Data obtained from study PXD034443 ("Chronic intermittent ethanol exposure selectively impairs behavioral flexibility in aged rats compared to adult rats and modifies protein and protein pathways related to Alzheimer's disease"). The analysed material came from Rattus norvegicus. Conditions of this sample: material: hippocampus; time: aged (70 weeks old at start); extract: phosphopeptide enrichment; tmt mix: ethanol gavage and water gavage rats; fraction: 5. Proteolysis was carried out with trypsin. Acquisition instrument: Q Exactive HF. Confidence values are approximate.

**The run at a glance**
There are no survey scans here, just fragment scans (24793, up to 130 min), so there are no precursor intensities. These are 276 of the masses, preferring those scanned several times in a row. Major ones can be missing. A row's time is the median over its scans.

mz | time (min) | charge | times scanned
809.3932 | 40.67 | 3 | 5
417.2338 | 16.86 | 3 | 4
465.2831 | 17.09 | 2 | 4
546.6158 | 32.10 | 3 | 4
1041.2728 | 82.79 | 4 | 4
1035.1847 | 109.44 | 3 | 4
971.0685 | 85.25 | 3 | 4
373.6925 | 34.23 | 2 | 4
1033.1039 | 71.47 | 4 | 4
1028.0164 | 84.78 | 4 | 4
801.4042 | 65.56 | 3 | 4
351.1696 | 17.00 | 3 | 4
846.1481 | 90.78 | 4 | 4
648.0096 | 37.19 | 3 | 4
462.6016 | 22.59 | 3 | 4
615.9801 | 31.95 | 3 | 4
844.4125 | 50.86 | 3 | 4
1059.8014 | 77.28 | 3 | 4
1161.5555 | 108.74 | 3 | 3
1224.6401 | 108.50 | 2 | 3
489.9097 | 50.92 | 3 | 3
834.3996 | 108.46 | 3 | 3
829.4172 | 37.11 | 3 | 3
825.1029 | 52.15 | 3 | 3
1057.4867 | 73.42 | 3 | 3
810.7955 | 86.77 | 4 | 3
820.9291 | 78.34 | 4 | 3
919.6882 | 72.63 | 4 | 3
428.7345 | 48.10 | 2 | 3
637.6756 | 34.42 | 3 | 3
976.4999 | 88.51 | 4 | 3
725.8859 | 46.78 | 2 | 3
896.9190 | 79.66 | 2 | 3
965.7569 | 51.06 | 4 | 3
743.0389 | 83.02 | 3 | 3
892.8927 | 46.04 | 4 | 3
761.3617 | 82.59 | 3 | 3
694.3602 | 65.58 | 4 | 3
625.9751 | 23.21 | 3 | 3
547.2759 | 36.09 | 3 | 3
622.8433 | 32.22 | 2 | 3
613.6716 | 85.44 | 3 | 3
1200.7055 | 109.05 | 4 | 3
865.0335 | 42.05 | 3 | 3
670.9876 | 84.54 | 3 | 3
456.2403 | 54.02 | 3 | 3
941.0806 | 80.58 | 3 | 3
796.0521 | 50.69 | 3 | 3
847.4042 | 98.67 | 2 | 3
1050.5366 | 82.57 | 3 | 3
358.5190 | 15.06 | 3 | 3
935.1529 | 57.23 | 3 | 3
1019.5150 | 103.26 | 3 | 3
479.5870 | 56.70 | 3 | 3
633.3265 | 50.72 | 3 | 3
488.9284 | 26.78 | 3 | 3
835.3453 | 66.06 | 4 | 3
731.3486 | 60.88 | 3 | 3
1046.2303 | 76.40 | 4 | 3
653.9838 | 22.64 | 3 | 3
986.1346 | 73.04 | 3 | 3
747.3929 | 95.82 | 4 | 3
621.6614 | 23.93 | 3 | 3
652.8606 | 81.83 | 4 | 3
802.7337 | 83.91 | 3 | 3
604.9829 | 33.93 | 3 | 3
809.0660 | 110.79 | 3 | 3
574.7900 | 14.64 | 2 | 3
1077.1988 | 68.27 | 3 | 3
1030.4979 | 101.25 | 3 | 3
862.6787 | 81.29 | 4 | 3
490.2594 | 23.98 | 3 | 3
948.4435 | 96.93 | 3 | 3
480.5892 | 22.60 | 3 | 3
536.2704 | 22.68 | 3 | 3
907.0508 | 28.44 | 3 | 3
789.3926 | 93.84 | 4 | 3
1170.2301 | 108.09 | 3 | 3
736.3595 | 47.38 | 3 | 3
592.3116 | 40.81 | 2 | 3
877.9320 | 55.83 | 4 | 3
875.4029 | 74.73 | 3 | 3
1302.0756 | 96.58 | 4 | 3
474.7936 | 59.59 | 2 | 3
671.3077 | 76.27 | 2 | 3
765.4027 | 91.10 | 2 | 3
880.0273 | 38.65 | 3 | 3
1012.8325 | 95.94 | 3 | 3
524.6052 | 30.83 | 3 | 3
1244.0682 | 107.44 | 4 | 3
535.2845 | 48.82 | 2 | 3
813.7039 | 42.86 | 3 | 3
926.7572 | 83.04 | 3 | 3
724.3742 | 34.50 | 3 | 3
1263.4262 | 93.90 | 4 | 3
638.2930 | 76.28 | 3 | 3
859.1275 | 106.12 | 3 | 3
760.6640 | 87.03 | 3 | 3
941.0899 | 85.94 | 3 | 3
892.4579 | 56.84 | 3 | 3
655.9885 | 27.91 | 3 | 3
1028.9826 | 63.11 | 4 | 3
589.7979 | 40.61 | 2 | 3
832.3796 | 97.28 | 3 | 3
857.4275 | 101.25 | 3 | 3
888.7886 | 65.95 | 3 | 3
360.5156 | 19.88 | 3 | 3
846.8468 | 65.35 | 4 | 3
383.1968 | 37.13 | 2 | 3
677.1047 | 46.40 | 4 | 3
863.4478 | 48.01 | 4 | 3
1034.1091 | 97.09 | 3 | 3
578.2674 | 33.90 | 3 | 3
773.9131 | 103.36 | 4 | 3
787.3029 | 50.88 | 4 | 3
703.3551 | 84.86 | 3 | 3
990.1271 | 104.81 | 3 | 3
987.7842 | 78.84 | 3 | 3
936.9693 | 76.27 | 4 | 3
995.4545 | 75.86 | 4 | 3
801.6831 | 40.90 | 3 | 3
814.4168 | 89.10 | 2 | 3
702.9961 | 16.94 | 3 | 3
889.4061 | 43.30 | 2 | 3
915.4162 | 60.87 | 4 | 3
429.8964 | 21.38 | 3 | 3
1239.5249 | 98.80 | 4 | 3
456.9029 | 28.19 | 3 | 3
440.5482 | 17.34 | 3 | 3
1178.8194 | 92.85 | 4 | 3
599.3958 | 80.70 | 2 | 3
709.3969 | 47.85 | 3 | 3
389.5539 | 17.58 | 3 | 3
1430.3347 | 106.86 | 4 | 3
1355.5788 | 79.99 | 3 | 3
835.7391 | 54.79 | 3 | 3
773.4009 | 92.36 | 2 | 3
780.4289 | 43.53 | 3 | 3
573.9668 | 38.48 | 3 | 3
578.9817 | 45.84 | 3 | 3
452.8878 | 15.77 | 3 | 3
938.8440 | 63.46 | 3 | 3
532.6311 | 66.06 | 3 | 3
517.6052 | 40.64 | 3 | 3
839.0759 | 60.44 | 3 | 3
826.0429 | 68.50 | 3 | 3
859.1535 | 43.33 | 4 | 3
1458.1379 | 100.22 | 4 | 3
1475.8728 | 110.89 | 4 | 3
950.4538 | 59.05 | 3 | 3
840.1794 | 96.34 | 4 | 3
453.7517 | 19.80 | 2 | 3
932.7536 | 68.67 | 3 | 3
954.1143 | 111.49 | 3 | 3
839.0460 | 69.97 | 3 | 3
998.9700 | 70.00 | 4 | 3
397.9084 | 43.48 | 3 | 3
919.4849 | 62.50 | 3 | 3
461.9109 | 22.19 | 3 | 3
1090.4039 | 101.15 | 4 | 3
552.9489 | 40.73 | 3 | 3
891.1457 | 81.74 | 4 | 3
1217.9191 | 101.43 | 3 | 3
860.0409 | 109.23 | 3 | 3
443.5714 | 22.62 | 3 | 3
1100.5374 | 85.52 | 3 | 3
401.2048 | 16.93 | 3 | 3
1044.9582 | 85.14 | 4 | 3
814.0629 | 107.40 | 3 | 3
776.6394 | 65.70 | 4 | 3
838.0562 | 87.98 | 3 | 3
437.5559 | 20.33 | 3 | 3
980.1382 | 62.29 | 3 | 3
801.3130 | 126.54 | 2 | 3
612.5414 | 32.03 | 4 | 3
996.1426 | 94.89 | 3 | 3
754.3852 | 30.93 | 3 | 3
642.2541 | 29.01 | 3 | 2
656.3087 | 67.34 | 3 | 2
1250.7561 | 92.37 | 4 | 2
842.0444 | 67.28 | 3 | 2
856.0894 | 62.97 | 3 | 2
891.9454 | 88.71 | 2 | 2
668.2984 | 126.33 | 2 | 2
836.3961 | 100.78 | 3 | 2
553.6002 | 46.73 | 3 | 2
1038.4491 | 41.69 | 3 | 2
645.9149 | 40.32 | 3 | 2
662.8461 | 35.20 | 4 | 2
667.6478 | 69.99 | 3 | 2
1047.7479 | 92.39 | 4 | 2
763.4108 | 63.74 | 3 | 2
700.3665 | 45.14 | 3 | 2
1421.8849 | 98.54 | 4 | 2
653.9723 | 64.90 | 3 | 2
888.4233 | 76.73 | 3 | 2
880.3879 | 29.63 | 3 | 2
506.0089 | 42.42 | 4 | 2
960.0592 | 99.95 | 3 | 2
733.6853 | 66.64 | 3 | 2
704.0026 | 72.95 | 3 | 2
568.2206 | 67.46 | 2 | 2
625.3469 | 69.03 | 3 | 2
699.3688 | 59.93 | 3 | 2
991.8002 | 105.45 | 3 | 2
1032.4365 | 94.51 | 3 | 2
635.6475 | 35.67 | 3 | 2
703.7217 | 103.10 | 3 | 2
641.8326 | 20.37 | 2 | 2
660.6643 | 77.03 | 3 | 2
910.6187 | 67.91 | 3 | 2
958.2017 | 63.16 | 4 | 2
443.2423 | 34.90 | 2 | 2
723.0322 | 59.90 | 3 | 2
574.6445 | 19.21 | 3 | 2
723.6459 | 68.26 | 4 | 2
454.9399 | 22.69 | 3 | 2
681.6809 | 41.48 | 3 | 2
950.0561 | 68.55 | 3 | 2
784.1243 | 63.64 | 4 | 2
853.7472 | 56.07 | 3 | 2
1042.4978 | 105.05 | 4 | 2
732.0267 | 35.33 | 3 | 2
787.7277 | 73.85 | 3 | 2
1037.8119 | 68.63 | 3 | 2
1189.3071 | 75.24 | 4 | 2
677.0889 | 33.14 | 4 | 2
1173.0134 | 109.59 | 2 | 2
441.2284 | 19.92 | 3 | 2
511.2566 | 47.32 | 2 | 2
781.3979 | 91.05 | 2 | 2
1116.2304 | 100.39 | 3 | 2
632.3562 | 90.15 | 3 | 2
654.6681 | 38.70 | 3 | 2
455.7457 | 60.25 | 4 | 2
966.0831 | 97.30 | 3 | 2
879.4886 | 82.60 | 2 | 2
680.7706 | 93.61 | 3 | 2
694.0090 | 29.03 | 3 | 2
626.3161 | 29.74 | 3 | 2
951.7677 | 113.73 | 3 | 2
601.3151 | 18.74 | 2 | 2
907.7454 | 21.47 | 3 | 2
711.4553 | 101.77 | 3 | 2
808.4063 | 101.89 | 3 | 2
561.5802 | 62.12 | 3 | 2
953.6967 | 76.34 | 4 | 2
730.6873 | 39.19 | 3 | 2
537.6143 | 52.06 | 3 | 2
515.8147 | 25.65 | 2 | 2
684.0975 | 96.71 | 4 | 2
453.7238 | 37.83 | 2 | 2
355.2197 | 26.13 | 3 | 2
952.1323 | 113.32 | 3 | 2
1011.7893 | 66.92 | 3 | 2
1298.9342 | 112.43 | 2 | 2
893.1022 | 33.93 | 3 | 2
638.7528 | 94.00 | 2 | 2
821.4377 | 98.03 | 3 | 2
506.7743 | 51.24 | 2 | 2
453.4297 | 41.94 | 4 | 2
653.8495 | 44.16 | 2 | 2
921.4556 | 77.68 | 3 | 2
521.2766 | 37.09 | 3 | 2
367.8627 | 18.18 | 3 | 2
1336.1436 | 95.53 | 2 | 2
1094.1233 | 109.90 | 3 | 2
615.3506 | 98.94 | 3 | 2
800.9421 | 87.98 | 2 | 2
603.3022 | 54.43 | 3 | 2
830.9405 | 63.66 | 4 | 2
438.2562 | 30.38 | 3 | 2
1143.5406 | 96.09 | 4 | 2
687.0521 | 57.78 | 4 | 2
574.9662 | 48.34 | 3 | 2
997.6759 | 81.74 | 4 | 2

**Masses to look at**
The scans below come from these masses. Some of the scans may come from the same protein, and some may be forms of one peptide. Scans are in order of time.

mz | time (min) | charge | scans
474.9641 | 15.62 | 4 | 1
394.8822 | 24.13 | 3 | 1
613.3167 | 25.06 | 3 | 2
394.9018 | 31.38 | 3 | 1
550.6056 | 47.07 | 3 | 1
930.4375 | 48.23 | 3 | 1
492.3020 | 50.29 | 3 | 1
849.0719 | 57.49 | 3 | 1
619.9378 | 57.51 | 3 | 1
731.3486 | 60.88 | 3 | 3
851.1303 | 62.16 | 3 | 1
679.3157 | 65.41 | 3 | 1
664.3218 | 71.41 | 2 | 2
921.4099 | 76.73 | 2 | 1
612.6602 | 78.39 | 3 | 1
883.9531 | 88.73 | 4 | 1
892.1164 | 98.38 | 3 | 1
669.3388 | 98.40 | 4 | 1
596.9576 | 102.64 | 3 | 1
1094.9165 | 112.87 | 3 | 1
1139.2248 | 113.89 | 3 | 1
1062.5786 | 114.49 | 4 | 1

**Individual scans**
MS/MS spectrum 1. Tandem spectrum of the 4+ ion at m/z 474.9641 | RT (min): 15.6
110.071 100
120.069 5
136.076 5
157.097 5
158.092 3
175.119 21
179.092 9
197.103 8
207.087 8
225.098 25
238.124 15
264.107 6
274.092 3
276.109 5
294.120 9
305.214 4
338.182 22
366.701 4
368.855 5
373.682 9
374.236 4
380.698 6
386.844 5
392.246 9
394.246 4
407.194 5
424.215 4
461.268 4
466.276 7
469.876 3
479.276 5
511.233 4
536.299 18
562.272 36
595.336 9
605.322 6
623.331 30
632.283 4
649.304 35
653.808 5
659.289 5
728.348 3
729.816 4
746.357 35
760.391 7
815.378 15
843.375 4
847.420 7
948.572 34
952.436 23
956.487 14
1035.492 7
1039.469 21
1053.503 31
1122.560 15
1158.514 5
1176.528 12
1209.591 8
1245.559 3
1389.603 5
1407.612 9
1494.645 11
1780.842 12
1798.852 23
What each peak is:
m/z 175.12: y1+
m/z 338.18: y2+
m/z 238.12: y3++
m/z 562.27: y4+
m/z 649.30: y5+
m/z 746.36: y6+
m/z 373.68: y6++
m/z 392.25: b1+
m/z 479.28: b2+
m/z 536.30: b3+
m/z 623.33: b4+
m/z 760.39: b5+
m/z 380.70: b5++
m/z 847.42: b6+
m/z 424.22: b6++
m/z 158.09: y1-NH3+
m/z 632.28: y5-NH3+
m/z 728.35: y6-H2O+
m/z 815.38: y7-H3PO4+
m/z 952.44: y8-H3PO4+
m/z 1039.47: y9-H3PO4+
m/z 1176.53: y10-H3PO4+
m/z 1407.61: y13-H3PO4+
m/z 461.27: b2-H2O+
m/z 605.32: b4-H2O+
m/z 1053.50: b8-H3PO4+
m/z 595.34: a4+
m/z 197.10: int SH-CO
m/z 207.09: int SH-H2O
m/z 225.10: int SH
m/z 110.07: imm H
m/z 136.08: imm Y
m/z 305.21: whole tag
Best match: [TMTpro]-SSGSHSHS[Phospho]PSSHYR
Conf.: confident, 99%
Source protein: MTSS I-BAR domain containing 1 (Mtss1, A0ABK0LKU5)

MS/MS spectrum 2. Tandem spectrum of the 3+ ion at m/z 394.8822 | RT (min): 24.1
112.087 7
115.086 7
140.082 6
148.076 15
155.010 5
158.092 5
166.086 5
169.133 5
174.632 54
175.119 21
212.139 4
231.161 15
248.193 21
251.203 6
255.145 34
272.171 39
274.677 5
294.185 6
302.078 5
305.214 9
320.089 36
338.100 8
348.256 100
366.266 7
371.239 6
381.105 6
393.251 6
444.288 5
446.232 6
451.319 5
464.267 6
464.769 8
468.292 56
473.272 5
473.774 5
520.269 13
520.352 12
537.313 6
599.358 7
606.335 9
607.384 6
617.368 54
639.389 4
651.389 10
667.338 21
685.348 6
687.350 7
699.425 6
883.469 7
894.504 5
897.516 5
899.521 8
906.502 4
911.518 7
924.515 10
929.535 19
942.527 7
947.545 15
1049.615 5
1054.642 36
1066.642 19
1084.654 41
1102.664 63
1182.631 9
What each peak is:
m/z 175.12: y1+
m/z 272.17: y2+
m/z 371.24: y3+
m/z 468.29: y4+
m/z 231.16: b1++
m/z 274.68: b2++
m/z 158.09: y1-NH3+
m/z 255.15: y2-NH3+
m/z 537.31: y5-H3PO4+
m/z 617.37: b3-H3PO4+
m/z 520.35: a2+
m/z 687.35: a3+
m/z 1182.63: parent+
m/z 112.09: imm R-NH3
m/z 305.21: whole tag
Best match: [TMTpro]-RSS[Phospho]PVPR
Conf.: fairly confident, 95%
Source protein: Synemin (Synm, G3V9G5)

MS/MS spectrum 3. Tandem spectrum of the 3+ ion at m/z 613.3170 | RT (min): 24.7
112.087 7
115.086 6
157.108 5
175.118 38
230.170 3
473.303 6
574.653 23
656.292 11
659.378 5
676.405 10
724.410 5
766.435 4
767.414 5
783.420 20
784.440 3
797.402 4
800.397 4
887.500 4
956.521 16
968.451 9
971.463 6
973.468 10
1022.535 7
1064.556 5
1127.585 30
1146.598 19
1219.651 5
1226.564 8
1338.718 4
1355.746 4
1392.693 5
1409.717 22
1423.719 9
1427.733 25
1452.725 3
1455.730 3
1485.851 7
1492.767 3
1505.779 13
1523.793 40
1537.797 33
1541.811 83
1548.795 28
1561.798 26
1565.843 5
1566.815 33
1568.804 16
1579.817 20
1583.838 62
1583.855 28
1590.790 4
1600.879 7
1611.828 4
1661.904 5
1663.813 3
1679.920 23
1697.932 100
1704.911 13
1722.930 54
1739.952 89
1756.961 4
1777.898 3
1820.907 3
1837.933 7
What each peak is:
m/z 175.12: y1+
m/z 784.44: y6+
m/z 676.41: b4+
m/z 887.50: b6+
m/z 1548.80: b11+
m/z 1663.81: b12+
m/z 157.11: y1-H2O+
m/z 766.44: y6-H2O+
m/z 767.41: y6-NH3+
m/z 1064.56: y9-H3PO4+
m/z 659.38: b4-NH3+
m/z 956.52: b7-H3PO4+
m/z 1565.84: b12-H3PO4+
m/z 783.42: b12-H3PO4++
m/z 1837.93: parent+
m/z 112.09: imm R-NH3
Best match: [TMTpro]-GTGRPNS[Phospho]PQRLDR
Conf.: fairly confident, 90%
Source protein: CD2 antigen cytoplasmic tail-binding protein 2 (Cd2bp2, F7FJA7)

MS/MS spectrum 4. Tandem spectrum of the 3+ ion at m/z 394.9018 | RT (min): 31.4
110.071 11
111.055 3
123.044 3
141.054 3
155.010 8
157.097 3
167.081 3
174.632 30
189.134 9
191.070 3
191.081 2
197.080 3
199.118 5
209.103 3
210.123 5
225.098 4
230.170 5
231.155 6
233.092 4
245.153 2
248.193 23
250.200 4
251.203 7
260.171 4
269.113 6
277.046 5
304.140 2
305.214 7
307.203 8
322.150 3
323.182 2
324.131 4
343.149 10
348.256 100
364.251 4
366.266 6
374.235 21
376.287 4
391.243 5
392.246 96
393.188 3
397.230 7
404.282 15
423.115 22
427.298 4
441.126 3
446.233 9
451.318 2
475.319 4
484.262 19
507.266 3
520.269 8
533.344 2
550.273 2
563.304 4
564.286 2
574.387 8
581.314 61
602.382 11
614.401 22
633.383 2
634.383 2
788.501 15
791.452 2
What each peak is: no assignments
Best match: no confident match

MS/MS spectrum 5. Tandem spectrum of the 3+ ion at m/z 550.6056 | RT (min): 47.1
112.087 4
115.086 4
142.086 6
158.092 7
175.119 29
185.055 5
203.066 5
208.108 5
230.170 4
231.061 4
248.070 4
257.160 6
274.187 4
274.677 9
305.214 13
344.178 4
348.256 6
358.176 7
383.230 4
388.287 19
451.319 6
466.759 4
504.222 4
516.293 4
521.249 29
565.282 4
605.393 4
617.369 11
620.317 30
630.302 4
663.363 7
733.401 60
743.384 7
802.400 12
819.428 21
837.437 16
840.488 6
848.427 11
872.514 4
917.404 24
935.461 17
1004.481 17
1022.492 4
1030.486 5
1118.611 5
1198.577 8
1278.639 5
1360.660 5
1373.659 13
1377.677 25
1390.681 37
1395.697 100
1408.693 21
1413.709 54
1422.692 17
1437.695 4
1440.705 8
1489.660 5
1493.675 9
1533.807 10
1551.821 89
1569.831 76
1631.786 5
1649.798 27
What each peak is:
m/z 175.12: y1+
m/z 274.19: y2+
m/z 521.25: y4+
m/z 620.32: y5+
m/z 733.40: y6+
m/z 848.43: y7+
m/z 935.46: y8+
m/z 274.68: b2++
m/z 358.18: b3++
m/z 917.40: b5+
m/z 1030.49: b6+
m/z 565.28: b7++
m/z 158.09: y1-NH3+
m/z 257.16: y2-NH3+
m/z 504.22: y4-NH3+
m/z 1004.48: y9-H3PO4+
m/z 617.37: b3-H3PO4+
m/z 819.43: b5-H3PO4+
m/z 466.76: b6-H3PO4++
m/z 516.29: b7-H3PO4++
m/z 1118.61: b8-H3PO4+
m/z 1198.58: b8-H2O+
m/z 1278.64: b9-H3PO4+
m/z 1649.80: parent+
m/z 112.09: imm R-NH3
m/z 305.21: whole tag
Best match: [TMTpro]-SRS[Phospho]SDIVSC[Carbamidomethyl]VR
Conf.: leaning, 75%
Next best: [TMTpro]-S[Phospho]RSSDIVSC[Carbamidomethyl]VR [doubtful, 25%]
Source protein: GTPase activating protein and VPS9 domains 1 (Gapvd1, A0A8I5Y674)

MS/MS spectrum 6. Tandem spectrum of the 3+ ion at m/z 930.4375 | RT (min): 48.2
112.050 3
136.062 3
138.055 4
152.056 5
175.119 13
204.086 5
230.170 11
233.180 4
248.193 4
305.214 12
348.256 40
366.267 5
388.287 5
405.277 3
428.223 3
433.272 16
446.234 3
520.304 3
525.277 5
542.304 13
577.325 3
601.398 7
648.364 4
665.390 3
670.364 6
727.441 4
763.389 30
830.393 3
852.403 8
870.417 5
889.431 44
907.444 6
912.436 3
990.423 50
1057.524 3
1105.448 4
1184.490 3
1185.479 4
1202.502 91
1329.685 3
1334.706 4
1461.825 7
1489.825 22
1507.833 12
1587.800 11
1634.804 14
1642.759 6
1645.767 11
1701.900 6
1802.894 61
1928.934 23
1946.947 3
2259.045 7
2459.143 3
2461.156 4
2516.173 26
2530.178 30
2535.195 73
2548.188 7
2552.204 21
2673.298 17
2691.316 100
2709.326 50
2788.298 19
What each peak is:
m/z 175.12: y1+
m/z 542.30: y5+
m/z 670.36: y7+
m/z 830.39: y8+
m/z 990.42: y9+
m/z 1105.45: y10+
m/z 1202.50: y11+
m/z 1634.80: y12+
m/z 1802.89: y14+
m/z 433.27: b1+
m/z 520.30: b2+
m/z 577.33: b3+
m/z 648.36: b4+
m/z 763.39: b5+
m/z 1587.80: b10+
m/z 428.22: y4-NH3+
m/z 525.28: y5-NH3+
m/z 1184.49: y11-H2O+
m/z 1185.48: y11-NH3+
m/z 1928.93: y16-H3PO4+
m/z 2259.05: y20-H3PO4+
m/z 889.43: b7-H3PO4+
m/z 1057.52: b9-H3PO4+
m/z 1489.83: b10-H3PO4+
m/z 1701.90: b12-H3PO4+
m/z 405.28: a1+
m/z 601.40: int PAK[TMTpro]
m/z 305.21: whole tag
Best match: [TMTpro]-QSGADGS[Phospho]PAK[TMTpro]PDC[Carbamidomethyl]C[Carbamidomethyl]GAPNGVR
Conf.: confident, 99%
Source protein: Sphingosine-1-phosphate phosphatase 1 (Sgpp1, Q99P55)

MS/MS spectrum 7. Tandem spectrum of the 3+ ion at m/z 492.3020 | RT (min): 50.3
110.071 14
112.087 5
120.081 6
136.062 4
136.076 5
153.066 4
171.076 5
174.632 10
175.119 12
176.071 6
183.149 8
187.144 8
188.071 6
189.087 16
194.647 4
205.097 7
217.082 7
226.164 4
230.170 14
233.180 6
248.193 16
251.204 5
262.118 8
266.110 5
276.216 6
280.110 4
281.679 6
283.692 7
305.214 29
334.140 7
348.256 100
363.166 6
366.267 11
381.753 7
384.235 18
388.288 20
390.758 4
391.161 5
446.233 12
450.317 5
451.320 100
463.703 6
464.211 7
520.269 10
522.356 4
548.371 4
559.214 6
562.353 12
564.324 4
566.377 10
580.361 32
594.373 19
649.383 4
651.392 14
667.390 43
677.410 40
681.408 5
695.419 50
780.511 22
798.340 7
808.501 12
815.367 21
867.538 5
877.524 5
What each peak is:
m/z 451.32: y1+
m/z 226.16: y1++
m/z 580.36: y2+
m/z 667.39: y3+
m/z 695.42: b3+
m/z 808.50: b4+
m/z 562.35: y2-H2O+
m/z 281.68: y2-H2O++
m/z 649.38: y3-H2O+
m/z 677.41: b3-H2O+
m/z 877.52: b5-H2O+
m/z 112.09: imm R-NH3
m/z 120.08: imm F
m/z 305.21: whole tag
Best match: [TMTpro]-SFRLSEK[TMTpro]
Conf.: tentative, 60%

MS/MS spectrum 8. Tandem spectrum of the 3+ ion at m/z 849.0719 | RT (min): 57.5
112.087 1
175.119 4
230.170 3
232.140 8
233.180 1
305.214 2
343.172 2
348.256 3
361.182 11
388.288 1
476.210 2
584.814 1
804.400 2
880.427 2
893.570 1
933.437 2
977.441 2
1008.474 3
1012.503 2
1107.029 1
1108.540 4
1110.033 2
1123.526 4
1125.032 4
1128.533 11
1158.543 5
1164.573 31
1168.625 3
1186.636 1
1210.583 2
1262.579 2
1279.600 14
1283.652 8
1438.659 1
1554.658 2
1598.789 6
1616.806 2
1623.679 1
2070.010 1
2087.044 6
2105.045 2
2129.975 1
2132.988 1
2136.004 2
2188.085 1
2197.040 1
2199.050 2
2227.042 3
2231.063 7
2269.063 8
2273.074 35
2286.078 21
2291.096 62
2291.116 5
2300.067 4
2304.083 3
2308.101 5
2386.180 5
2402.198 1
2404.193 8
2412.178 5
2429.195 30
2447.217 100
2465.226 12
What each peak is:
m/z 175.12: y1+
m/z 232.14: y2+
m/z 361.18: y3+
m/z 476.21: y4+
m/z 880.43: y7+
m/z 1164.57: y10+
m/z 1279.60: y11+
m/z 1554.66: y13+
m/z 1438.66: b7+
m/z 2070.01: b12+
m/z 343.17: y3-H2O+
m/z 977.44: y8-NH3+
m/z 1262.58: y11-NH3+
m/z 1623.68: y14-H3PO4+
m/z 893.57: b3-H3PO4+
m/z 1168.63: b5-H3PO4+
m/z 584.81: b5-H3PO4++
m/z 1283.65: b6-H3PO4+
m/z 2087.04: b13-H3PO4+
m/z 1108.54: b14-H3PO4++
m/z 112.09: imm R-NH3
m/z 305.21: whole tag
Best match: [TMTpro]-SK[TMTpro]S[Phospho]C[Carbamidomethyl]DDGLNTFRDEGR
Conf.: leaning, 70%
Next best: [TMTpro]-S[Phospho]K[TMTpro]SC[Carbamidomethyl]DDGLNTFRDEGR [doubtful, 25%]
Source protein: Rho GTPase activating protein 23 (Arhgap23, F1M2D4)

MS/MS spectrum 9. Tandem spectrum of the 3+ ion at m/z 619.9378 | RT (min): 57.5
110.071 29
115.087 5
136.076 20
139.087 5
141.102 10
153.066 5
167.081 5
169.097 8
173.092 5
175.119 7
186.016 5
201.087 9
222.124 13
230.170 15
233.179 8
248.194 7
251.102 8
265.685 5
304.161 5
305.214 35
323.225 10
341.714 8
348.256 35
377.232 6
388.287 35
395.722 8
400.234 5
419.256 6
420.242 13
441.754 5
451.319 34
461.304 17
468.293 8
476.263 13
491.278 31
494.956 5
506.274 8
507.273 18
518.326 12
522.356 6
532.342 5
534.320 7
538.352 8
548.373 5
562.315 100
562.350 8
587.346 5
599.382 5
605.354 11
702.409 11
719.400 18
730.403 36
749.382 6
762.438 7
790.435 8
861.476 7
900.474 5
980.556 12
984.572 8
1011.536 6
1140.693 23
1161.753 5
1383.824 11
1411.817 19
What each peak is:
m/z 461.30: b2+
m/z 518.33: b3+
m/z 605.35: b4+
m/z 719.40: b5+
m/z 790.44: b6+
m/z 861.48: b7+
m/z 251.10: y2-H2O+
m/z 587.35: b4-H2O+
m/z 762.44: a6+
m/z 136.08: imm Y
m/z 305.21: whole tag
Best match: [TMTpro]-GVGSNAATS[Phospho]QM[Oxidation]AGGYS
Conf.: tentative, 40%
Next best: [TMTpro]-GVGSNAAT[Phospho]SQM[Oxidation]AGGYS [doubtful, 35%]; [TMTpro]-GVGSNAATSQM[Oxidation]AGGYS[Phospho] [doubtful, 15%]
Source protein: Plasmolipin (Pllp, P47987)

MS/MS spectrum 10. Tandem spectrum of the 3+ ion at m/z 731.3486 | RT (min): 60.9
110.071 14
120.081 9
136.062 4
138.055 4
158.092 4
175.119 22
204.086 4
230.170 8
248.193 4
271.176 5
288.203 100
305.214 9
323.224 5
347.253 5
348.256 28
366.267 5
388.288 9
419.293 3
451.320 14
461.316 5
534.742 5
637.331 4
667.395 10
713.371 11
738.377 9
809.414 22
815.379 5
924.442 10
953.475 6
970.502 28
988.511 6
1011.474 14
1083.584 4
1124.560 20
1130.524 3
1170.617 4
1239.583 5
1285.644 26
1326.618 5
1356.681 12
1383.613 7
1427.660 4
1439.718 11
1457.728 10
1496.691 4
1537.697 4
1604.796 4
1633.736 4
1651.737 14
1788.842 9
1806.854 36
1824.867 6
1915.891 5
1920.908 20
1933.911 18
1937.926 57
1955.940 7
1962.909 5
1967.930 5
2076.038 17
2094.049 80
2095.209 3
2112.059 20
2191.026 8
What each peak is:
m/z 175.12: y1+
m/z 288.20: y2+
m/z 637.33: y5+
m/z 738.38: y6+
m/z 809.41: y7+
m/z 924.44: y8+
m/z 1011.47: y9+
m/z 1124.56: y10+
m/z 1239.58: y11+
m/z 1326.62: y12+
m/z 1427.66: y13+
m/z 461.32: b1+
m/z 534.74: b6++
m/z 1383.61: b9+
m/z 158.09: y1-NH3+
m/z 271.18: y2-NH3+
m/z 1496.69: y14-H3PO4+
m/z 1633.74: y15-H3PO4+
m/z 667.40: b3-H3PO4+
m/z 970.50: b6-H3PO4+
m/z 1083.58: b7-H3PO4+
m/z 1170.62: b8-H3PO4+
m/z 1285.64: b9-H3PO4+
m/z 1356.68: b10-H3PO4+
m/z 1457.73: b11-H3PO4+
m/z 1537.70: b11-H2O+
m/z 1604.80: b12-H3PO4+
m/z 1806.85: b14-H3PO4+
m/z 110.07: imm H
m/z 120.08: imm F
m/z 305.21: whole tag
Best match: [TMTpro]-RHS[Phospho]TSDLSDATFSDIR
Conf.: fairly confident, 95%
Source protein: Rho GTPase activating protein 23 (Arhgap23, F1M2D4)

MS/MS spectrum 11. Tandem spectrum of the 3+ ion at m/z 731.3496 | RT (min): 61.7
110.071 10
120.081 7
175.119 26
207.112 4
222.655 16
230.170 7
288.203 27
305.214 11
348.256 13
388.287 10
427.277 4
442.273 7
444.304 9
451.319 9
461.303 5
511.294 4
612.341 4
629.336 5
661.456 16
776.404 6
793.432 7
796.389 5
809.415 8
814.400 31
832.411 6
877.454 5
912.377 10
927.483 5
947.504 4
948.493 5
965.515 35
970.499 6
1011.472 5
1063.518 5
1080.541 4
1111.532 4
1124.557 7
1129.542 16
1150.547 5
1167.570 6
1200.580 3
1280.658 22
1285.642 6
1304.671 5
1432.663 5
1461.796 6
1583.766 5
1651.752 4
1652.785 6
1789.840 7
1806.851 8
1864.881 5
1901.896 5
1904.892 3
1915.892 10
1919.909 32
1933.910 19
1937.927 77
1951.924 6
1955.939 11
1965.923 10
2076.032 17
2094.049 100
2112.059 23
What each peak is:
m/z 175.12: y1+
m/z 444.30: y3+
m/z 222.66: y3++
m/z 793.43: y6+
m/z 965.52: y8+
m/z 1080.54: y9+
m/z 1167.57: y10+
m/z 1280.66: y11+
m/z 1583.77: y14+
m/z 442.27: b1+
m/z 912.38: b5+
m/z 427.28: y3-NH3+
m/z 629.34: y5-NH3+
m/z 776.40: y6-NH3+
m/z 877.45: y7-NH3+
m/z 947.50: y8-H2O+
m/z 948.49: y8-NH3+
m/z 1063.52: y9-NH3+
m/z 1150.55: y10-NH3+
m/z 1652.79: y15-H3PO4+
m/z 511.29: b2-H3PO4+
m/z 612.34: b3-H3PO4+
m/z 814.40: b5-H3PO4+
m/z 927.48: b6-H3PO4+
m/z 1129.54: b8-H3PO4+
m/z 1200.58: b9-H3PO4+
m/z 110.07: imm H
m/z 120.08: imm F
m/z 305.21: whole tag
Best match: [TMTpro]-HS[Phospho]TSDLSDATFSDIRR
Conf.: leaning, 70%
Next best: [TMTpro]-HSTS[Phospho]DLSDATFSDIRR [doubtful, 15%]; [TMTpro]-HST[Phospho]SDLSDATFSDIRR [doubtful, 15%]
Source protein: Rho GTPase activating protein 23 (Arhgap23, F1M2D4)

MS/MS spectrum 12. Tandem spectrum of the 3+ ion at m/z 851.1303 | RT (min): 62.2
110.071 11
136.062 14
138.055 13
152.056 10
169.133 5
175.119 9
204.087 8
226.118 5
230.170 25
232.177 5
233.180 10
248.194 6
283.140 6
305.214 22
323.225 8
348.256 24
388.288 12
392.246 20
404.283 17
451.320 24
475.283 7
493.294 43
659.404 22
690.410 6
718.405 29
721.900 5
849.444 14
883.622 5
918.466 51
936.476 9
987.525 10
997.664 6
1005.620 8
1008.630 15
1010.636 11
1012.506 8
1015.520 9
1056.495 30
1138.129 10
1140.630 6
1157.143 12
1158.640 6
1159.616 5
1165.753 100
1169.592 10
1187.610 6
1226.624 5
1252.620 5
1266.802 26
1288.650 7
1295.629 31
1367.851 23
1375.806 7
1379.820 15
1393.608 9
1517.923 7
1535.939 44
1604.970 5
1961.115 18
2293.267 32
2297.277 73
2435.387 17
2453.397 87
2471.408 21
What each peak is:
m/z 451.32: y1+
m/z 883.62: y2+
m/z 997.66: y3+
m/z 1165.75: y5+
m/z 1266.80: y6+
m/z 1367.85: y7+
m/z 1535.94: y9+
m/z 392.25: b1+
m/z 493.29: b2+
m/z 718.41: b4+
m/z 849.44: b5+
m/z 1517.92: y9-H2O+
m/z 1604.97: y10-H3PO4+
m/z 1961.12: y13-H3PO4+
m/z 475.28: b2-H2O+
m/z 918.47: b6-H3PO4+
m/z 1015.52: b7-H3PO4+
m/z 1187.61: b9-H3PO4+
m/z 1288.65: b10-H3PO4+
m/z 690.41: a4+
m/z 283.14: int PAN
m/z 305.21: whole tag
Best match: [TMTpro]-STPQMS[Phospho]PATTPANK[TMTpro]K[TMTpro]
Conf.: fairly confident, 95%
Source protein: GTPase activating protein and VPS9 domains 1 (Gapvd1, A0A8I5Y674)

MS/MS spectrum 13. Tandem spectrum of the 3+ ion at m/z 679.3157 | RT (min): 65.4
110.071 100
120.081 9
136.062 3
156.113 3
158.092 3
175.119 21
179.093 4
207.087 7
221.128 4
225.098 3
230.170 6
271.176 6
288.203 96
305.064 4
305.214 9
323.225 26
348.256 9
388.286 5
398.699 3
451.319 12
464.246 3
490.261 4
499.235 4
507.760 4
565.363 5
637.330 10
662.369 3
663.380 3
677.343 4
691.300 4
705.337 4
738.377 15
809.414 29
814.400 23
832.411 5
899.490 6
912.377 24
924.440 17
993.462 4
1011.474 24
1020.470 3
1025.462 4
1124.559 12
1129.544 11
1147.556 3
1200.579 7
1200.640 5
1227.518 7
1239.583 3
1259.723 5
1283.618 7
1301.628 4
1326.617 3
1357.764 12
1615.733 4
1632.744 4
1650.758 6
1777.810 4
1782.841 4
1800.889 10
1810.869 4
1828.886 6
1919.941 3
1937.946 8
Compared with scan 10, this peptide measures about 156.10 Da lighter. Shared peaks include that scan's y5+, y6+, y7+, y8+, y9+, y10+, y11+ and y12+. Moved by the same mass: that scan's b9+ to 1227.52 (b8+ here).
What each peak is:
m/z 175.12: y1+
m/z 288.20: y2+
m/z 490.26: y4+
m/z 637.33: y5+
m/z 738.38: y6+
m/z 809.41: y7+
m/z 924.44: y8+
m/z 1011.47: y9+
m/z 1124.56: y10+
m/z 1239.58: y11+
m/z 1326.62: y12+
m/z 912.38: b5+
m/z 1025.46: b6+
m/z 1227.52: b8+
m/z 158.09: y1-NH3+
m/z 271.18: y2-NH3+
m/z 993.46: y9-H2O+
m/z 705.34: y13-H2O++
m/z 814.40: b5-H3PO4+
m/z 464.25: b6-H3PO4++
m/z 507.76: b7-H3PO4++
m/z 1129.54: b8-H3PO4+
m/z 1200.58: b9-H3PO4+
m/z 1301.63: b10-H3PO4+
m/z 691.30: b10-H2O++
m/z 1650.76: b13-H3PO4+
m/z 110.07: imm H
m/z 120.08: imm F
m/z 305.21: whole tag
Best match: [TMTpro]-HS[Phospho]TSDLSDATFSDIR
Conf.: leaning, 65%
Next best: [TMTpro]-HST[Phospho]SDLSDATFSDIR [doubtful, 30%]
Source protein: Rho GTPase activating protein 23 (Arhgap23, F1M2D4)

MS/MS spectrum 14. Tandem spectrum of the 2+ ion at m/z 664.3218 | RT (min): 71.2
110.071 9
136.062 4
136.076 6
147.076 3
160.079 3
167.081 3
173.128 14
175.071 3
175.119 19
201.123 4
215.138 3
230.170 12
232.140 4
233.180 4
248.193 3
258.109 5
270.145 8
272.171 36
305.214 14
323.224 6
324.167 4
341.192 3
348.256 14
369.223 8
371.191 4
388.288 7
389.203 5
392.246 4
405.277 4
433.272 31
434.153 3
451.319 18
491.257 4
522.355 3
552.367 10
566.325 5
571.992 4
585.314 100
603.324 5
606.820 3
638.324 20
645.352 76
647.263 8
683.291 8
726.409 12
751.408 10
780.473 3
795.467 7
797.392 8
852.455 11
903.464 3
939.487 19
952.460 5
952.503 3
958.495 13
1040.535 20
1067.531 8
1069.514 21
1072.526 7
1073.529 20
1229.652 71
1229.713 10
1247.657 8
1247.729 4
What each peak is:
m/z 175.12: y1+
m/z 272.17: y2+
m/z 683.29: y5+
m/z 433.27: b1+
m/z 645.35: b3+
m/z 341.19: y3-H3PO4+
m/z 585.31: y5-H3PO4+
m/z 797.39: y7-H3PO4+
m/z 958.50: b6-H3PO4+
m/z 405.28: a1+
m/z 305.21: whole tag
Best match: [TMTpro]-QPDPFS[Phospho]PR
Conf.: leaning, 75%
Source protein: RCG19935, isoform CRA_b (rCG_19935, A6KTD2), if the peptide is right

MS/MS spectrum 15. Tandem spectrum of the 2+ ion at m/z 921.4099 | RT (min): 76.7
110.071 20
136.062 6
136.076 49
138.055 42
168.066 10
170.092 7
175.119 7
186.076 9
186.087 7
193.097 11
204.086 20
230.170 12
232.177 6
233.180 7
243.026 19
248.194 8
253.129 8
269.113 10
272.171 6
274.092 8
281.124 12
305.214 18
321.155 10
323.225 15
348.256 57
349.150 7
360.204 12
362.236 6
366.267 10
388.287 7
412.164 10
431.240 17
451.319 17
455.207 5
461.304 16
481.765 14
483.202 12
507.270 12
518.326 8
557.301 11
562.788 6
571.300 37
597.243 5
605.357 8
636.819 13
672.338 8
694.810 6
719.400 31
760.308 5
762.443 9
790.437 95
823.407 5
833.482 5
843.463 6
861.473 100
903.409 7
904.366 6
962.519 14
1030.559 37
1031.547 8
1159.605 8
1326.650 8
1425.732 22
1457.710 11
What each peak is:
m/z 269.11: y2+
m/z 362.24: b1+
m/z 461.30: b2+
m/z 518.33: b3+
m/z 605.36: b4+
m/z 719.40: b5+
m/z 790.44: b6+
m/z 861.47: b7+
m/z 962.52: b8+
m/z 843.46: b7-H2O+
m/z 1031.55: b9-H3PO4+
m/z 1159.61: b10-H3PO4+
m/z 762.44: a6+
m/z 833.48: a7+
m/z 186.09: int AGG
m/z 349.15: int AGGY
m/z 136.08: imm Y
m/z 305.21: whole tag
Best match: [TMTpro]-GVGSNAATS[Phospho]QMAGGYS
Conf.: confident, 99%
Source protein: Plasmolipin (Pllp, P47987)

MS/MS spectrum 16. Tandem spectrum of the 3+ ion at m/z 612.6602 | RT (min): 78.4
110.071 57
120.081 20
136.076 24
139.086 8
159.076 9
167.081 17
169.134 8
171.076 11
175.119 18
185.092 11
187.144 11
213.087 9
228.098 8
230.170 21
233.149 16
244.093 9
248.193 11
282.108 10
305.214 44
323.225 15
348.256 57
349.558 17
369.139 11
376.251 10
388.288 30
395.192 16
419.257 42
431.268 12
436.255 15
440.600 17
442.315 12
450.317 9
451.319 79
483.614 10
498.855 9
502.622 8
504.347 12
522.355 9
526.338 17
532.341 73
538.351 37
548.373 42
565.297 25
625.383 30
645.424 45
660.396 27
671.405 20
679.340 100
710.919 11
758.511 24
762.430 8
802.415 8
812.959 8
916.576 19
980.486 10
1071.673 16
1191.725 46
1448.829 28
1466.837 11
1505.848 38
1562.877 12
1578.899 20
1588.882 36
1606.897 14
What each peak is:
m/z 233.15: y2+
m/z 419.26: b1+
m/z 532.34: b2+
m/z 645.42: b3+
m/z 758.51: b4+
m/z 526.34: b6++
m/z 802.42: b11++
m/z 980.49: y9-H3PO4+
m/z 1191.73: b8-H3PO4+
m/z 660.40: b9-H3PO4++
m/z 1448.83: b10-H3PO4+
m/z 1505.85: b11-H3PO4+
m/z 1606.90: b12-H3PO4+
m/z 504.35: a2+
m/z 110.07: imm H
m/z 305.21: whole tag
Best match: [TMTpro]-NLLLHRAS[Phospho]QEGTI
Conf.: confident, 99%
Source protein: Metal transporter CNNM4 (Cnnm4, P0C588)

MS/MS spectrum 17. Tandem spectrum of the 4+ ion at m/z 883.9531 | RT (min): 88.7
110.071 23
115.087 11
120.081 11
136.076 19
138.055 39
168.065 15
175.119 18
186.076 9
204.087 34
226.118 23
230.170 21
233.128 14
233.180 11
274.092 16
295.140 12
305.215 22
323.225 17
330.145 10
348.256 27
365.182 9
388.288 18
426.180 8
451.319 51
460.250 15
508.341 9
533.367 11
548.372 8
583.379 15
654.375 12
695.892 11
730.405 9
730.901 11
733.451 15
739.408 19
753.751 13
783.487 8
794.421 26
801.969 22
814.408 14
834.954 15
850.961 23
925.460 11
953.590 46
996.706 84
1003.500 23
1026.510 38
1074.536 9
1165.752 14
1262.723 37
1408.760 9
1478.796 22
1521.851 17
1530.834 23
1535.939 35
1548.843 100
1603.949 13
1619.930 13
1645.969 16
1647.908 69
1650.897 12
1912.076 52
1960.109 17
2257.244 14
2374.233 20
What each peak is:
m/z 451.32: y1+
m/z 1165.75: y5+
m/z 583.38: y5++
m/z 1535.94: y9+
m/z 794.42: b5+
m/z 925.46: b6+
m/z 1026.51: b7+
m/z 136.08: imm Y
m/z 305.22: whole tag
Best match: [TMTpro]-SSSLDMTPYSTPQMS[Phospho]PATTPANK[TMTpro]K[TMTpro]
Conf.: tentative, 45%
Next best: [TMTpro]-SSSLDMTPYST[Phospho]PQMSPATTPANK[TMTpro]K[TMTpro] [doubtful, 20%]; [TMTpro]-SSSLDMTPY[Phospho]STPQMSPATTPANK[TMTpro]K[TMTpro] [doubtful, 15%]; [TMTpro]-SSSLDMTPYS[Phospho]TPQMSPATTPANK[TMTpro]K[TMTpro] [doubtful, 10%]
Source protein: GTPase activating protein and VPS9 domains 1 (Gapvd1, A0A8I5Y674)

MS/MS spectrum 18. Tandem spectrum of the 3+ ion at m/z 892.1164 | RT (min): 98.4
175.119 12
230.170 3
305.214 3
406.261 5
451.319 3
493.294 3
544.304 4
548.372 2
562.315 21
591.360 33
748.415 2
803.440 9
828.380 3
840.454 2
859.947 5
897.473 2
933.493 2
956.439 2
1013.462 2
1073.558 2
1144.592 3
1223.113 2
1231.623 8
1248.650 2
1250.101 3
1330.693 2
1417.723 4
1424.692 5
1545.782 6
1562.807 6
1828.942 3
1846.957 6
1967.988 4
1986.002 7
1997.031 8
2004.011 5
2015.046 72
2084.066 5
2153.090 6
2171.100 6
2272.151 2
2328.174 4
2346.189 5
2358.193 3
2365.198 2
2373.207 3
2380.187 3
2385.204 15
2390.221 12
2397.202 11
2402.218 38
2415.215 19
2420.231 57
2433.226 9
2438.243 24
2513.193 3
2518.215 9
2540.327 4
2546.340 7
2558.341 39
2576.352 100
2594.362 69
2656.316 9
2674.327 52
What each peak is:
m/z 175.12: y1+
m/z 591.36: y5+
m/z 803.44: y7+
m/z 1248.65: y11+
m/z 1562.81: y15+
m/z 859.95: y17++
m/z 1846.96: y18+
m/z 2015.05: y20+
m/z 406.26: b1+
m/z 493.29: b2+
m/z 828.38: b5+
m/z 956.44: b6+
m/z 1013.46: b7+
m/z 1073.56: y9-NH3+
m/z 1144.59: y10-NH3+
m/z 1231.62: y11-NH3+
m/z 1330.69: y12-NH3+
m/z 1417.72: y13-NH3+
m/z 1545.78: y15-NH3+
m/z 1828.94: y18-H2O+
m/z 1997.03: y20-H2O+
m/z 2084.07: y21-H3PO4+
m/z 2171.10: y22-H3PO4+
m/z 562.32: b3-H3PO4+
m/z 1986.00: b18-H3PO4+
m/z 2674.33: parent+
m/z 305.21: whole tag
Best match: [TMTpro]-TSS[Phospho]PAQGVGASVSAMRPDLGFVR
Conf.: confident, 99%
Source protein: Plasmolipin (Pllp, P47987)

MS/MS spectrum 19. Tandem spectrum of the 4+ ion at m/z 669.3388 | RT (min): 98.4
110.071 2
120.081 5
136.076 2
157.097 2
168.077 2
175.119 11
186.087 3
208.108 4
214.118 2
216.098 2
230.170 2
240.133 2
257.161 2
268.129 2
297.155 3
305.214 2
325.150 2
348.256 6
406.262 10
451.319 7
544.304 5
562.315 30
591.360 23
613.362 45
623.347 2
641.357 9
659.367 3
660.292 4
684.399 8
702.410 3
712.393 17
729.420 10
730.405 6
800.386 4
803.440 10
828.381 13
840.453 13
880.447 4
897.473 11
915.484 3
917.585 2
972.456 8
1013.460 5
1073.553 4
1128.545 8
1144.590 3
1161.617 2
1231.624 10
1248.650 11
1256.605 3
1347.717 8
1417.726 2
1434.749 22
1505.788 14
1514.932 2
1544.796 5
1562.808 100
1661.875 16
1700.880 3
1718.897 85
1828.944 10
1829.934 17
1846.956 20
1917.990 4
The same neutral mass as scan 18, at another charge and at about the same time. Shared peaks include that scan's b5+, b7+, y1+, y5+, y7+, y11+, y15+ and y18+.
What each peak is:
m/z 175.12: y1+
m/z 591.36: y5+
m/z 803.44: y7+
m/z 1161.62: y10+
m/z 1248.65: y11+
m/z 1347.72: y12+
m/z 1434.75: y13+
m/z 1505.79: y14+
m/z 1562.81: y15+
m/z 1661.88: y16+
m/z 1718.90: y17+
m/z 1846.96: y18+
m/z 1917.99: y19+
m/z 406.26: b1+
m/z 660.29: b3+
m/z 828.38: b5+
m/z 1013.46: b7+
m/z 257.16: y2-NH3+
m/z 1073.55: y9-NH3+
m/z 1144.59: y10-NH3+
m/z 1231.62: y11-NH3+
m/z 1417.73: y13-NH3+
m/z 1544.80: y15-H2O+
m/z 1700.88: y17-H2O+
m/z 1828.94: y18-H2O+
m/z 1829.93: y18-NH3+
m/z 562.32: b3-H3PO4+
m/z 659.37: b4-H3PO4+
m/z 730.41: b5-H3PO4+
m/z 915.48: b7-H3PO4+
m/z 800.39: a5+
m/z 157.10: int GV
m/z 186.09: int QG
m/z 214.12: int GVG
m/z 216.10: int GAS
m/z 297.16: int PAQ
m/z 120.08: imm F
m/z 305.21: whole tag
Best match: [TMTpro]-TSS[Phospho]PAQGVGASVSAMRPDLGFVR
Conf.: leaning, 70%
Next best: [TMTpro]-TS[Phospho]SPAQGVGASVSAMRPDLGFVR [doubtful, 30%]
Source protein: Plasmolipin (Pllp, P47987)

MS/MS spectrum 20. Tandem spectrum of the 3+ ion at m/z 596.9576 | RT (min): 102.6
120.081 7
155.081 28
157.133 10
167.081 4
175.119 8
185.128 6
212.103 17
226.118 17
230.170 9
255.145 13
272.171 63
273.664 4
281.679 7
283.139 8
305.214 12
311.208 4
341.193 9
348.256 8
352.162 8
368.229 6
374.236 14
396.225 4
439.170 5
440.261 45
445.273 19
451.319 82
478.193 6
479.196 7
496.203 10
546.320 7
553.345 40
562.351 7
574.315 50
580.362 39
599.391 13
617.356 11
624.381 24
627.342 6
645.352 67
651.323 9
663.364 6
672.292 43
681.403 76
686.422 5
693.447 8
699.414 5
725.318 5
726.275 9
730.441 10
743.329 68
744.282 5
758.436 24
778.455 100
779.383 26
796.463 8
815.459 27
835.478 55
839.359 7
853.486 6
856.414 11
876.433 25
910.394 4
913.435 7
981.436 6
What each peak is:
m/z 175.12: y1+
m/z 272.17: y2+
m/z 439.17: y3+
m/z 651.32: y5+
m/z 779.38: y7+
m/z 876.43: y8+
m/z 672.29: b3+
m/z 743.33: b4+
m/z 856.41: b5+
m/z 913.44: b6+
m/z 255.15: y2-NH3+
m/z 341.19: y3-H3PO4+
m/z 440.26: y4-H3PO4+
m/z 553.35: y5-H3PO4+
m/z 624.38: y6-H3PO4+
m/z 681.40: y7-H3PO4+
m/z 778.46: y8-H3PO4+
m/z 835.48: y9-H3PO4+
m/z 445.27: b2-H3PO4+
m/z 574.32: b3-H3PO4+
m/z 645.35: b4-H3PO4+
m/z 725.32: b4-H2O+
m/z 758.44: b5-H3PO4+
m/z 815.46: b6-H3PO4+
m/z 155.08: int GP
m/z 157.13: int AL-CO
m/z 185.13: int AL
m/z 212.10: int GPG
m/z 226.12: int PGA
m/z 283.14: int GPGA
m/z 305.21: whole tag
Best match: [TMTpro]-S[Phospho]AEALGPGALVS[Phospho]PR
Conf.: confident, 99%
Source protein: Rho GTPase activating protein 23 (Arhgap23, F1M2D4)

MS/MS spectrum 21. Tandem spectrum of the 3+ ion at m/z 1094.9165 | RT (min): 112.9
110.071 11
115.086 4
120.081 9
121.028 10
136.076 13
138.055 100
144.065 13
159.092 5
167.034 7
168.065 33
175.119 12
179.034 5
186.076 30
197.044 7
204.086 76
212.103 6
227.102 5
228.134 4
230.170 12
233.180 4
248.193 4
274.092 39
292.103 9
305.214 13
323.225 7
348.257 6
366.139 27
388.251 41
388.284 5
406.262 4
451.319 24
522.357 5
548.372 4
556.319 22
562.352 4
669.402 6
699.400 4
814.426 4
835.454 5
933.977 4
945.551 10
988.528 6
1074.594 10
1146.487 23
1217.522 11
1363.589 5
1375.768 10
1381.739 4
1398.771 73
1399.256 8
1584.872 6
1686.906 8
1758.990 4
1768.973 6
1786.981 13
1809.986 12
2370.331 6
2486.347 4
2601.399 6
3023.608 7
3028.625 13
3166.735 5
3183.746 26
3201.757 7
What each peak is:
m/z 175.12: y1+
m/z 556.32: y5+
m/z 669.40: y6+
m/z 945.55: y8+
m/z 1074.59: y9+
m/z 1398.77: y12+
m/z 1584.87: y14+
m/z 1809.99: y16+
m/z 2486.35: y19+
m/z 2601.40: y20+
m/z 1399.26: y22++
m/z 1381.74: y12-NH3+
m/z 699.40: b4-H3PO4+
m/z 814.43: b5-H3PO4+
m/z 1375.77: b7-H3PO4+
m/z 1786.98: b11-H3PO4+
m/z 933.98: b11-H2O++
m/z 988.53: int PVDDK[TMTpro]E
m/z 136.08: imm Y
m/z 305.21: whole tag
Best match: [TMTpro]-T[Phospho]PVDDK[TMTpro]EPQSVPNIEYLLPNIGR
Conf.: confident, 99%
Source protein: Rho GTPase activating protein 23 (Arhgap23, F1M2D4)

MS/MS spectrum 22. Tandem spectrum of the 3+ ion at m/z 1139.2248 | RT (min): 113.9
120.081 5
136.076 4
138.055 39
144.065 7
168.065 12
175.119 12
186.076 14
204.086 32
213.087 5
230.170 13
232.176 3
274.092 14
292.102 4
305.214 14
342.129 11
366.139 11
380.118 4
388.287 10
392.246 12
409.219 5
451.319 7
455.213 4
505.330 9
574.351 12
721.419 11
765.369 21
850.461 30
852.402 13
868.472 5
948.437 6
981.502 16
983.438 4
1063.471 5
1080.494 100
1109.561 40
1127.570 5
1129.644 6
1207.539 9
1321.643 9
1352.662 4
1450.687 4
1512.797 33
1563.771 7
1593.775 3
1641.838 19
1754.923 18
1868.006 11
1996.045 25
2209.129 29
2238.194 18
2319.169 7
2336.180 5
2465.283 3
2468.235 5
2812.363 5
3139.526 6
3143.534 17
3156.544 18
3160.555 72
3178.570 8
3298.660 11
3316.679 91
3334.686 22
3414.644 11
What each peak is:
m/z 175.12: y1+
m/z 409.22: y3+
m/z 765.37: y6+
m/z 852.40: y7+
m/z 983.44: y8+
m/z 1080.49: y9+
m/z 1512.80: y10+
m/z 1641.84: y11+
m/z 1754.92: y12+
m/z 1868.01: y13+
m/z 2209.13: y16+
m/z 2468.24: y18+
m/z 392.25: b1+
m/z 505.33: b2+
m/z 948.44: b5+
m/z 1207.54: b7+
m/z 2336.18: b14+
m/z 1063.47: y9-NH3+
m/z 574.35: b3-H3PO4+
m/z 721.42: b4-H3PO4+
m/z 850.46: b5-H3PO4+
m/z 981.50: b6-H3PO4+
m/z 1109.56: b7-H3PO4+
m/z 1321.64: b9-H3PO4+
m/z 1450.69: b10-H3PO4+
m/z 1563.77: b11-H3PO4+
m/z 2238.19: b14-H3PO4+
m/z 213.09: int PD
m/z 342.13: int PDE
m/z 455.21: int PDEL
m/z 120.08: imm F
m/z 136.08: imm Y
m/z 305.21: whole tag
Best match: [TMTpro]-SLS[Phospho]FEMQPDELLEK[TMTpro]PMSPMQYAR
Conf.: confident, 99%
Source protein: Influenza virus NS1A binding protein (Predicted), isoform CRA_b (Ivns1abp, A6ICS0)

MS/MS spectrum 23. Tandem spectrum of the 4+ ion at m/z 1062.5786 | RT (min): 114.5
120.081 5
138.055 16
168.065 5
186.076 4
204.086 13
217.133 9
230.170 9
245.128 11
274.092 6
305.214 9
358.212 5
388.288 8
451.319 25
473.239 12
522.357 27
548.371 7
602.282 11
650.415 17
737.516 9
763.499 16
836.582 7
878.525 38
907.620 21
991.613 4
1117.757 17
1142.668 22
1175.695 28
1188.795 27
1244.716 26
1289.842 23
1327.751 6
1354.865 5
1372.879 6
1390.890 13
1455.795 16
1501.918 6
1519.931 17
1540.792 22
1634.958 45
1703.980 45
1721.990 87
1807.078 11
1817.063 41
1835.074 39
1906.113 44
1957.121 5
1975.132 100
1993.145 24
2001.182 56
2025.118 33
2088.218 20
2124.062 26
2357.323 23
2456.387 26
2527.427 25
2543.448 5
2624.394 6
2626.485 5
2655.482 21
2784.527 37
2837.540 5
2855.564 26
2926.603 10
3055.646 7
What each peak is:
m/z 451.32: y1+
m/z 522.36: y2+
m/z 650.42: y3+
m/z 763.50: y4+
m/z 878.53: y5+
m/z 991.61: y6+
m/z 1175.70: y8+
m/z 1540.79: y11+
m/z 737.52: b1+
m/z 836.58: b2+
m/z 907.62: b3+
m/z 1117.76: b5+
m/z 1188.80: b6+
m/z 1289.84: b7+
m/z 1390.89: b8+
m/z 1519.93: b9+
m/z 1634.96: b10+
m/z 1721.99: b11+
m/z 1835.07: b12+
m/z 1906.11: b13+
m/z 1993.15: b14+
m/z 1244.72: y9-H3PO4+
m/z 2124.06: y16-H2O+
m/z 1372.88: b8-H2O+
m/z 1501.92: b9-H2O+
m/z 1703.98: b11-H2O+
m/z 1817.06: b12-H2O+
m/z 1975.13: b14-H2O+
m/z 2088.22: b15-H2O+
m/z 1807.08: a12+
m/z 217.13: int PF-CO
m/z 245.13: int PF
m/z 358.21: int IPF
m/z 473.24: int PFID
m/z 602.28: int PFIDE
m/z 120.08: imm F
m/z 305.21: whole tag
Best match: [TMTpro]-K[TMTpro]VAPLATTEDSLASIPFIDEPTS[Phospho]PSIDLQAK[TMTpro]
Conf.: fairly confident, 95%
Source protein: Rho GTPase activating protein 23 (Arhgap23, F1M2D4)

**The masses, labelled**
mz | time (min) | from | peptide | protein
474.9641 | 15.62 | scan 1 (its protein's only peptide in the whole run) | [TMTpro]-SSGSHSHS[Phospho]PSSHYR | Mtss1 (rests on one peptide)
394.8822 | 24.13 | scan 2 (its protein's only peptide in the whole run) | [TMTpro]-RSS[Phospho]PVPR | Synm (rests on one peptide)
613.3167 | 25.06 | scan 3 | [TMTpro]-GTGRPNS[Phospho]PQRLDR | Cd2bp2
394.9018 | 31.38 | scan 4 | no label | -
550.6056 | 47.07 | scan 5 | [TMTpro]-SRS[Phospho]SDIVSC[Carbamidomethyl]VR (site uncertain) | Gapvd1
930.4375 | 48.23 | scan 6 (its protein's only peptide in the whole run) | [TMTpro]-QSGADGS[Phospho]PAK[TMTpro]PDC[Carbamidomethyl]C[Carbamidomethyl]GAPNGVR | Sgpp1 (rests on one peptide)
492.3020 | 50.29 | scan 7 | [TMTpro]-SFRLSEK[TMTpro] (uncertain) | -
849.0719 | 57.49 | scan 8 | [TMTpro]-SK[TMTpro]S[Phospho]C[Carbamidomethyl]DDGLNTFRDEGR (site uncertain) | Arhgap23
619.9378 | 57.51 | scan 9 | [TMTpro]-GVGSNAATS[Phospho]QM[Oxidation]AGGYS (site uncertain) | Pllp
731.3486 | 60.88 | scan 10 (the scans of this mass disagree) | [TMTpro]-RHS[Phospho]TSDLSDATFSDIR | Arhgap23
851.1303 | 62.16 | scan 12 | [TMTpro]-STPQMS[Phospho]PATTPANK[TMTpro]K[TMTpro] | Gapvd1
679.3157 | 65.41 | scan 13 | [TMTpro]-HS[Phospho]TSDLSDATFSDIR (site uncertain) | Arhgap23
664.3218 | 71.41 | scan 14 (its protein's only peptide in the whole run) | [TMTpro]-QPDPFS[Phospho]PR (uncertain) | RCG19935, isoform CRA_b (A6KTD2), if the peptide is right (rests on one peptide)
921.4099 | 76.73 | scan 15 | [TMTpro]-GVGSNAATS[Phospho]QMAGGYS | Pllp
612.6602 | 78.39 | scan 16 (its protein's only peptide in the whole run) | [TMTpro]-NLLLHRAS[Phospho]QEGTI | Cnnm4 (rests on one peptide)
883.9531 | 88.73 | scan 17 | [TMTpro]-SSSLDMTPYSTPQMS[Phospho]PATTPANK[TMTpro]K[TMTpro] (site uncertain) | Gapvd1
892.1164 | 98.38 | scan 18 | [TMTpro]-TSS[Phospho]PAQGVGASVSAMRPDLGFVR | Pllp
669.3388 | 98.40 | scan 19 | [TMTpro]-TSS[Phospho]PAQGVGASVSAMRPDLGFVR (site uncertain) | Pllp
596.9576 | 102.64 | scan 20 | [TMTpro]-S[Phospho]AEALGPGALVS[Phospho]PR | Arhgap23
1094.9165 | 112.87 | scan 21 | [TMTpro]-T[Phospho]PVDDK[TMTpro]EPQSVPNIEYLLPNIGR | Arhgap23
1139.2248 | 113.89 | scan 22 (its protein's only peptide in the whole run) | [TMTpro]-SLS[Phospho]FEMQPDELLEK[TMTpro]PMSPMQYAR | Ivns1abp (rests on one peptide)
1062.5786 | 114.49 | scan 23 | [TMTpro]-K[TMTpro]VAPLATTEDSLASIPFIDEPTS[Phospho]PSIDLQAK[TMTpro] | Arhgap23

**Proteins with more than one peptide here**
- Scans 5, 12 and 17: 3 peptides of GTPase activating protein and VPS9 domains 1 (Gapvd1, A0A8I5Y674). These scans cover residues 452-475 and 927-937 of its 1457 residues.
- Scans 8, 10, 11, 13, 20, 21 and 23: 7 peptides of Rho GTPase activating protein 23 (Arhgap23, F1M2D4). These scans cover residues 390-403, 559-589, 648-663, 702-718 and 1134-1156 of its 1505 residues.
- Scans 9, 15, 18 and 19: 2 peptides of Plasmolipin (Pllp, P47987). These scans cover residues 12-34 and 167-182 of its 182 residues.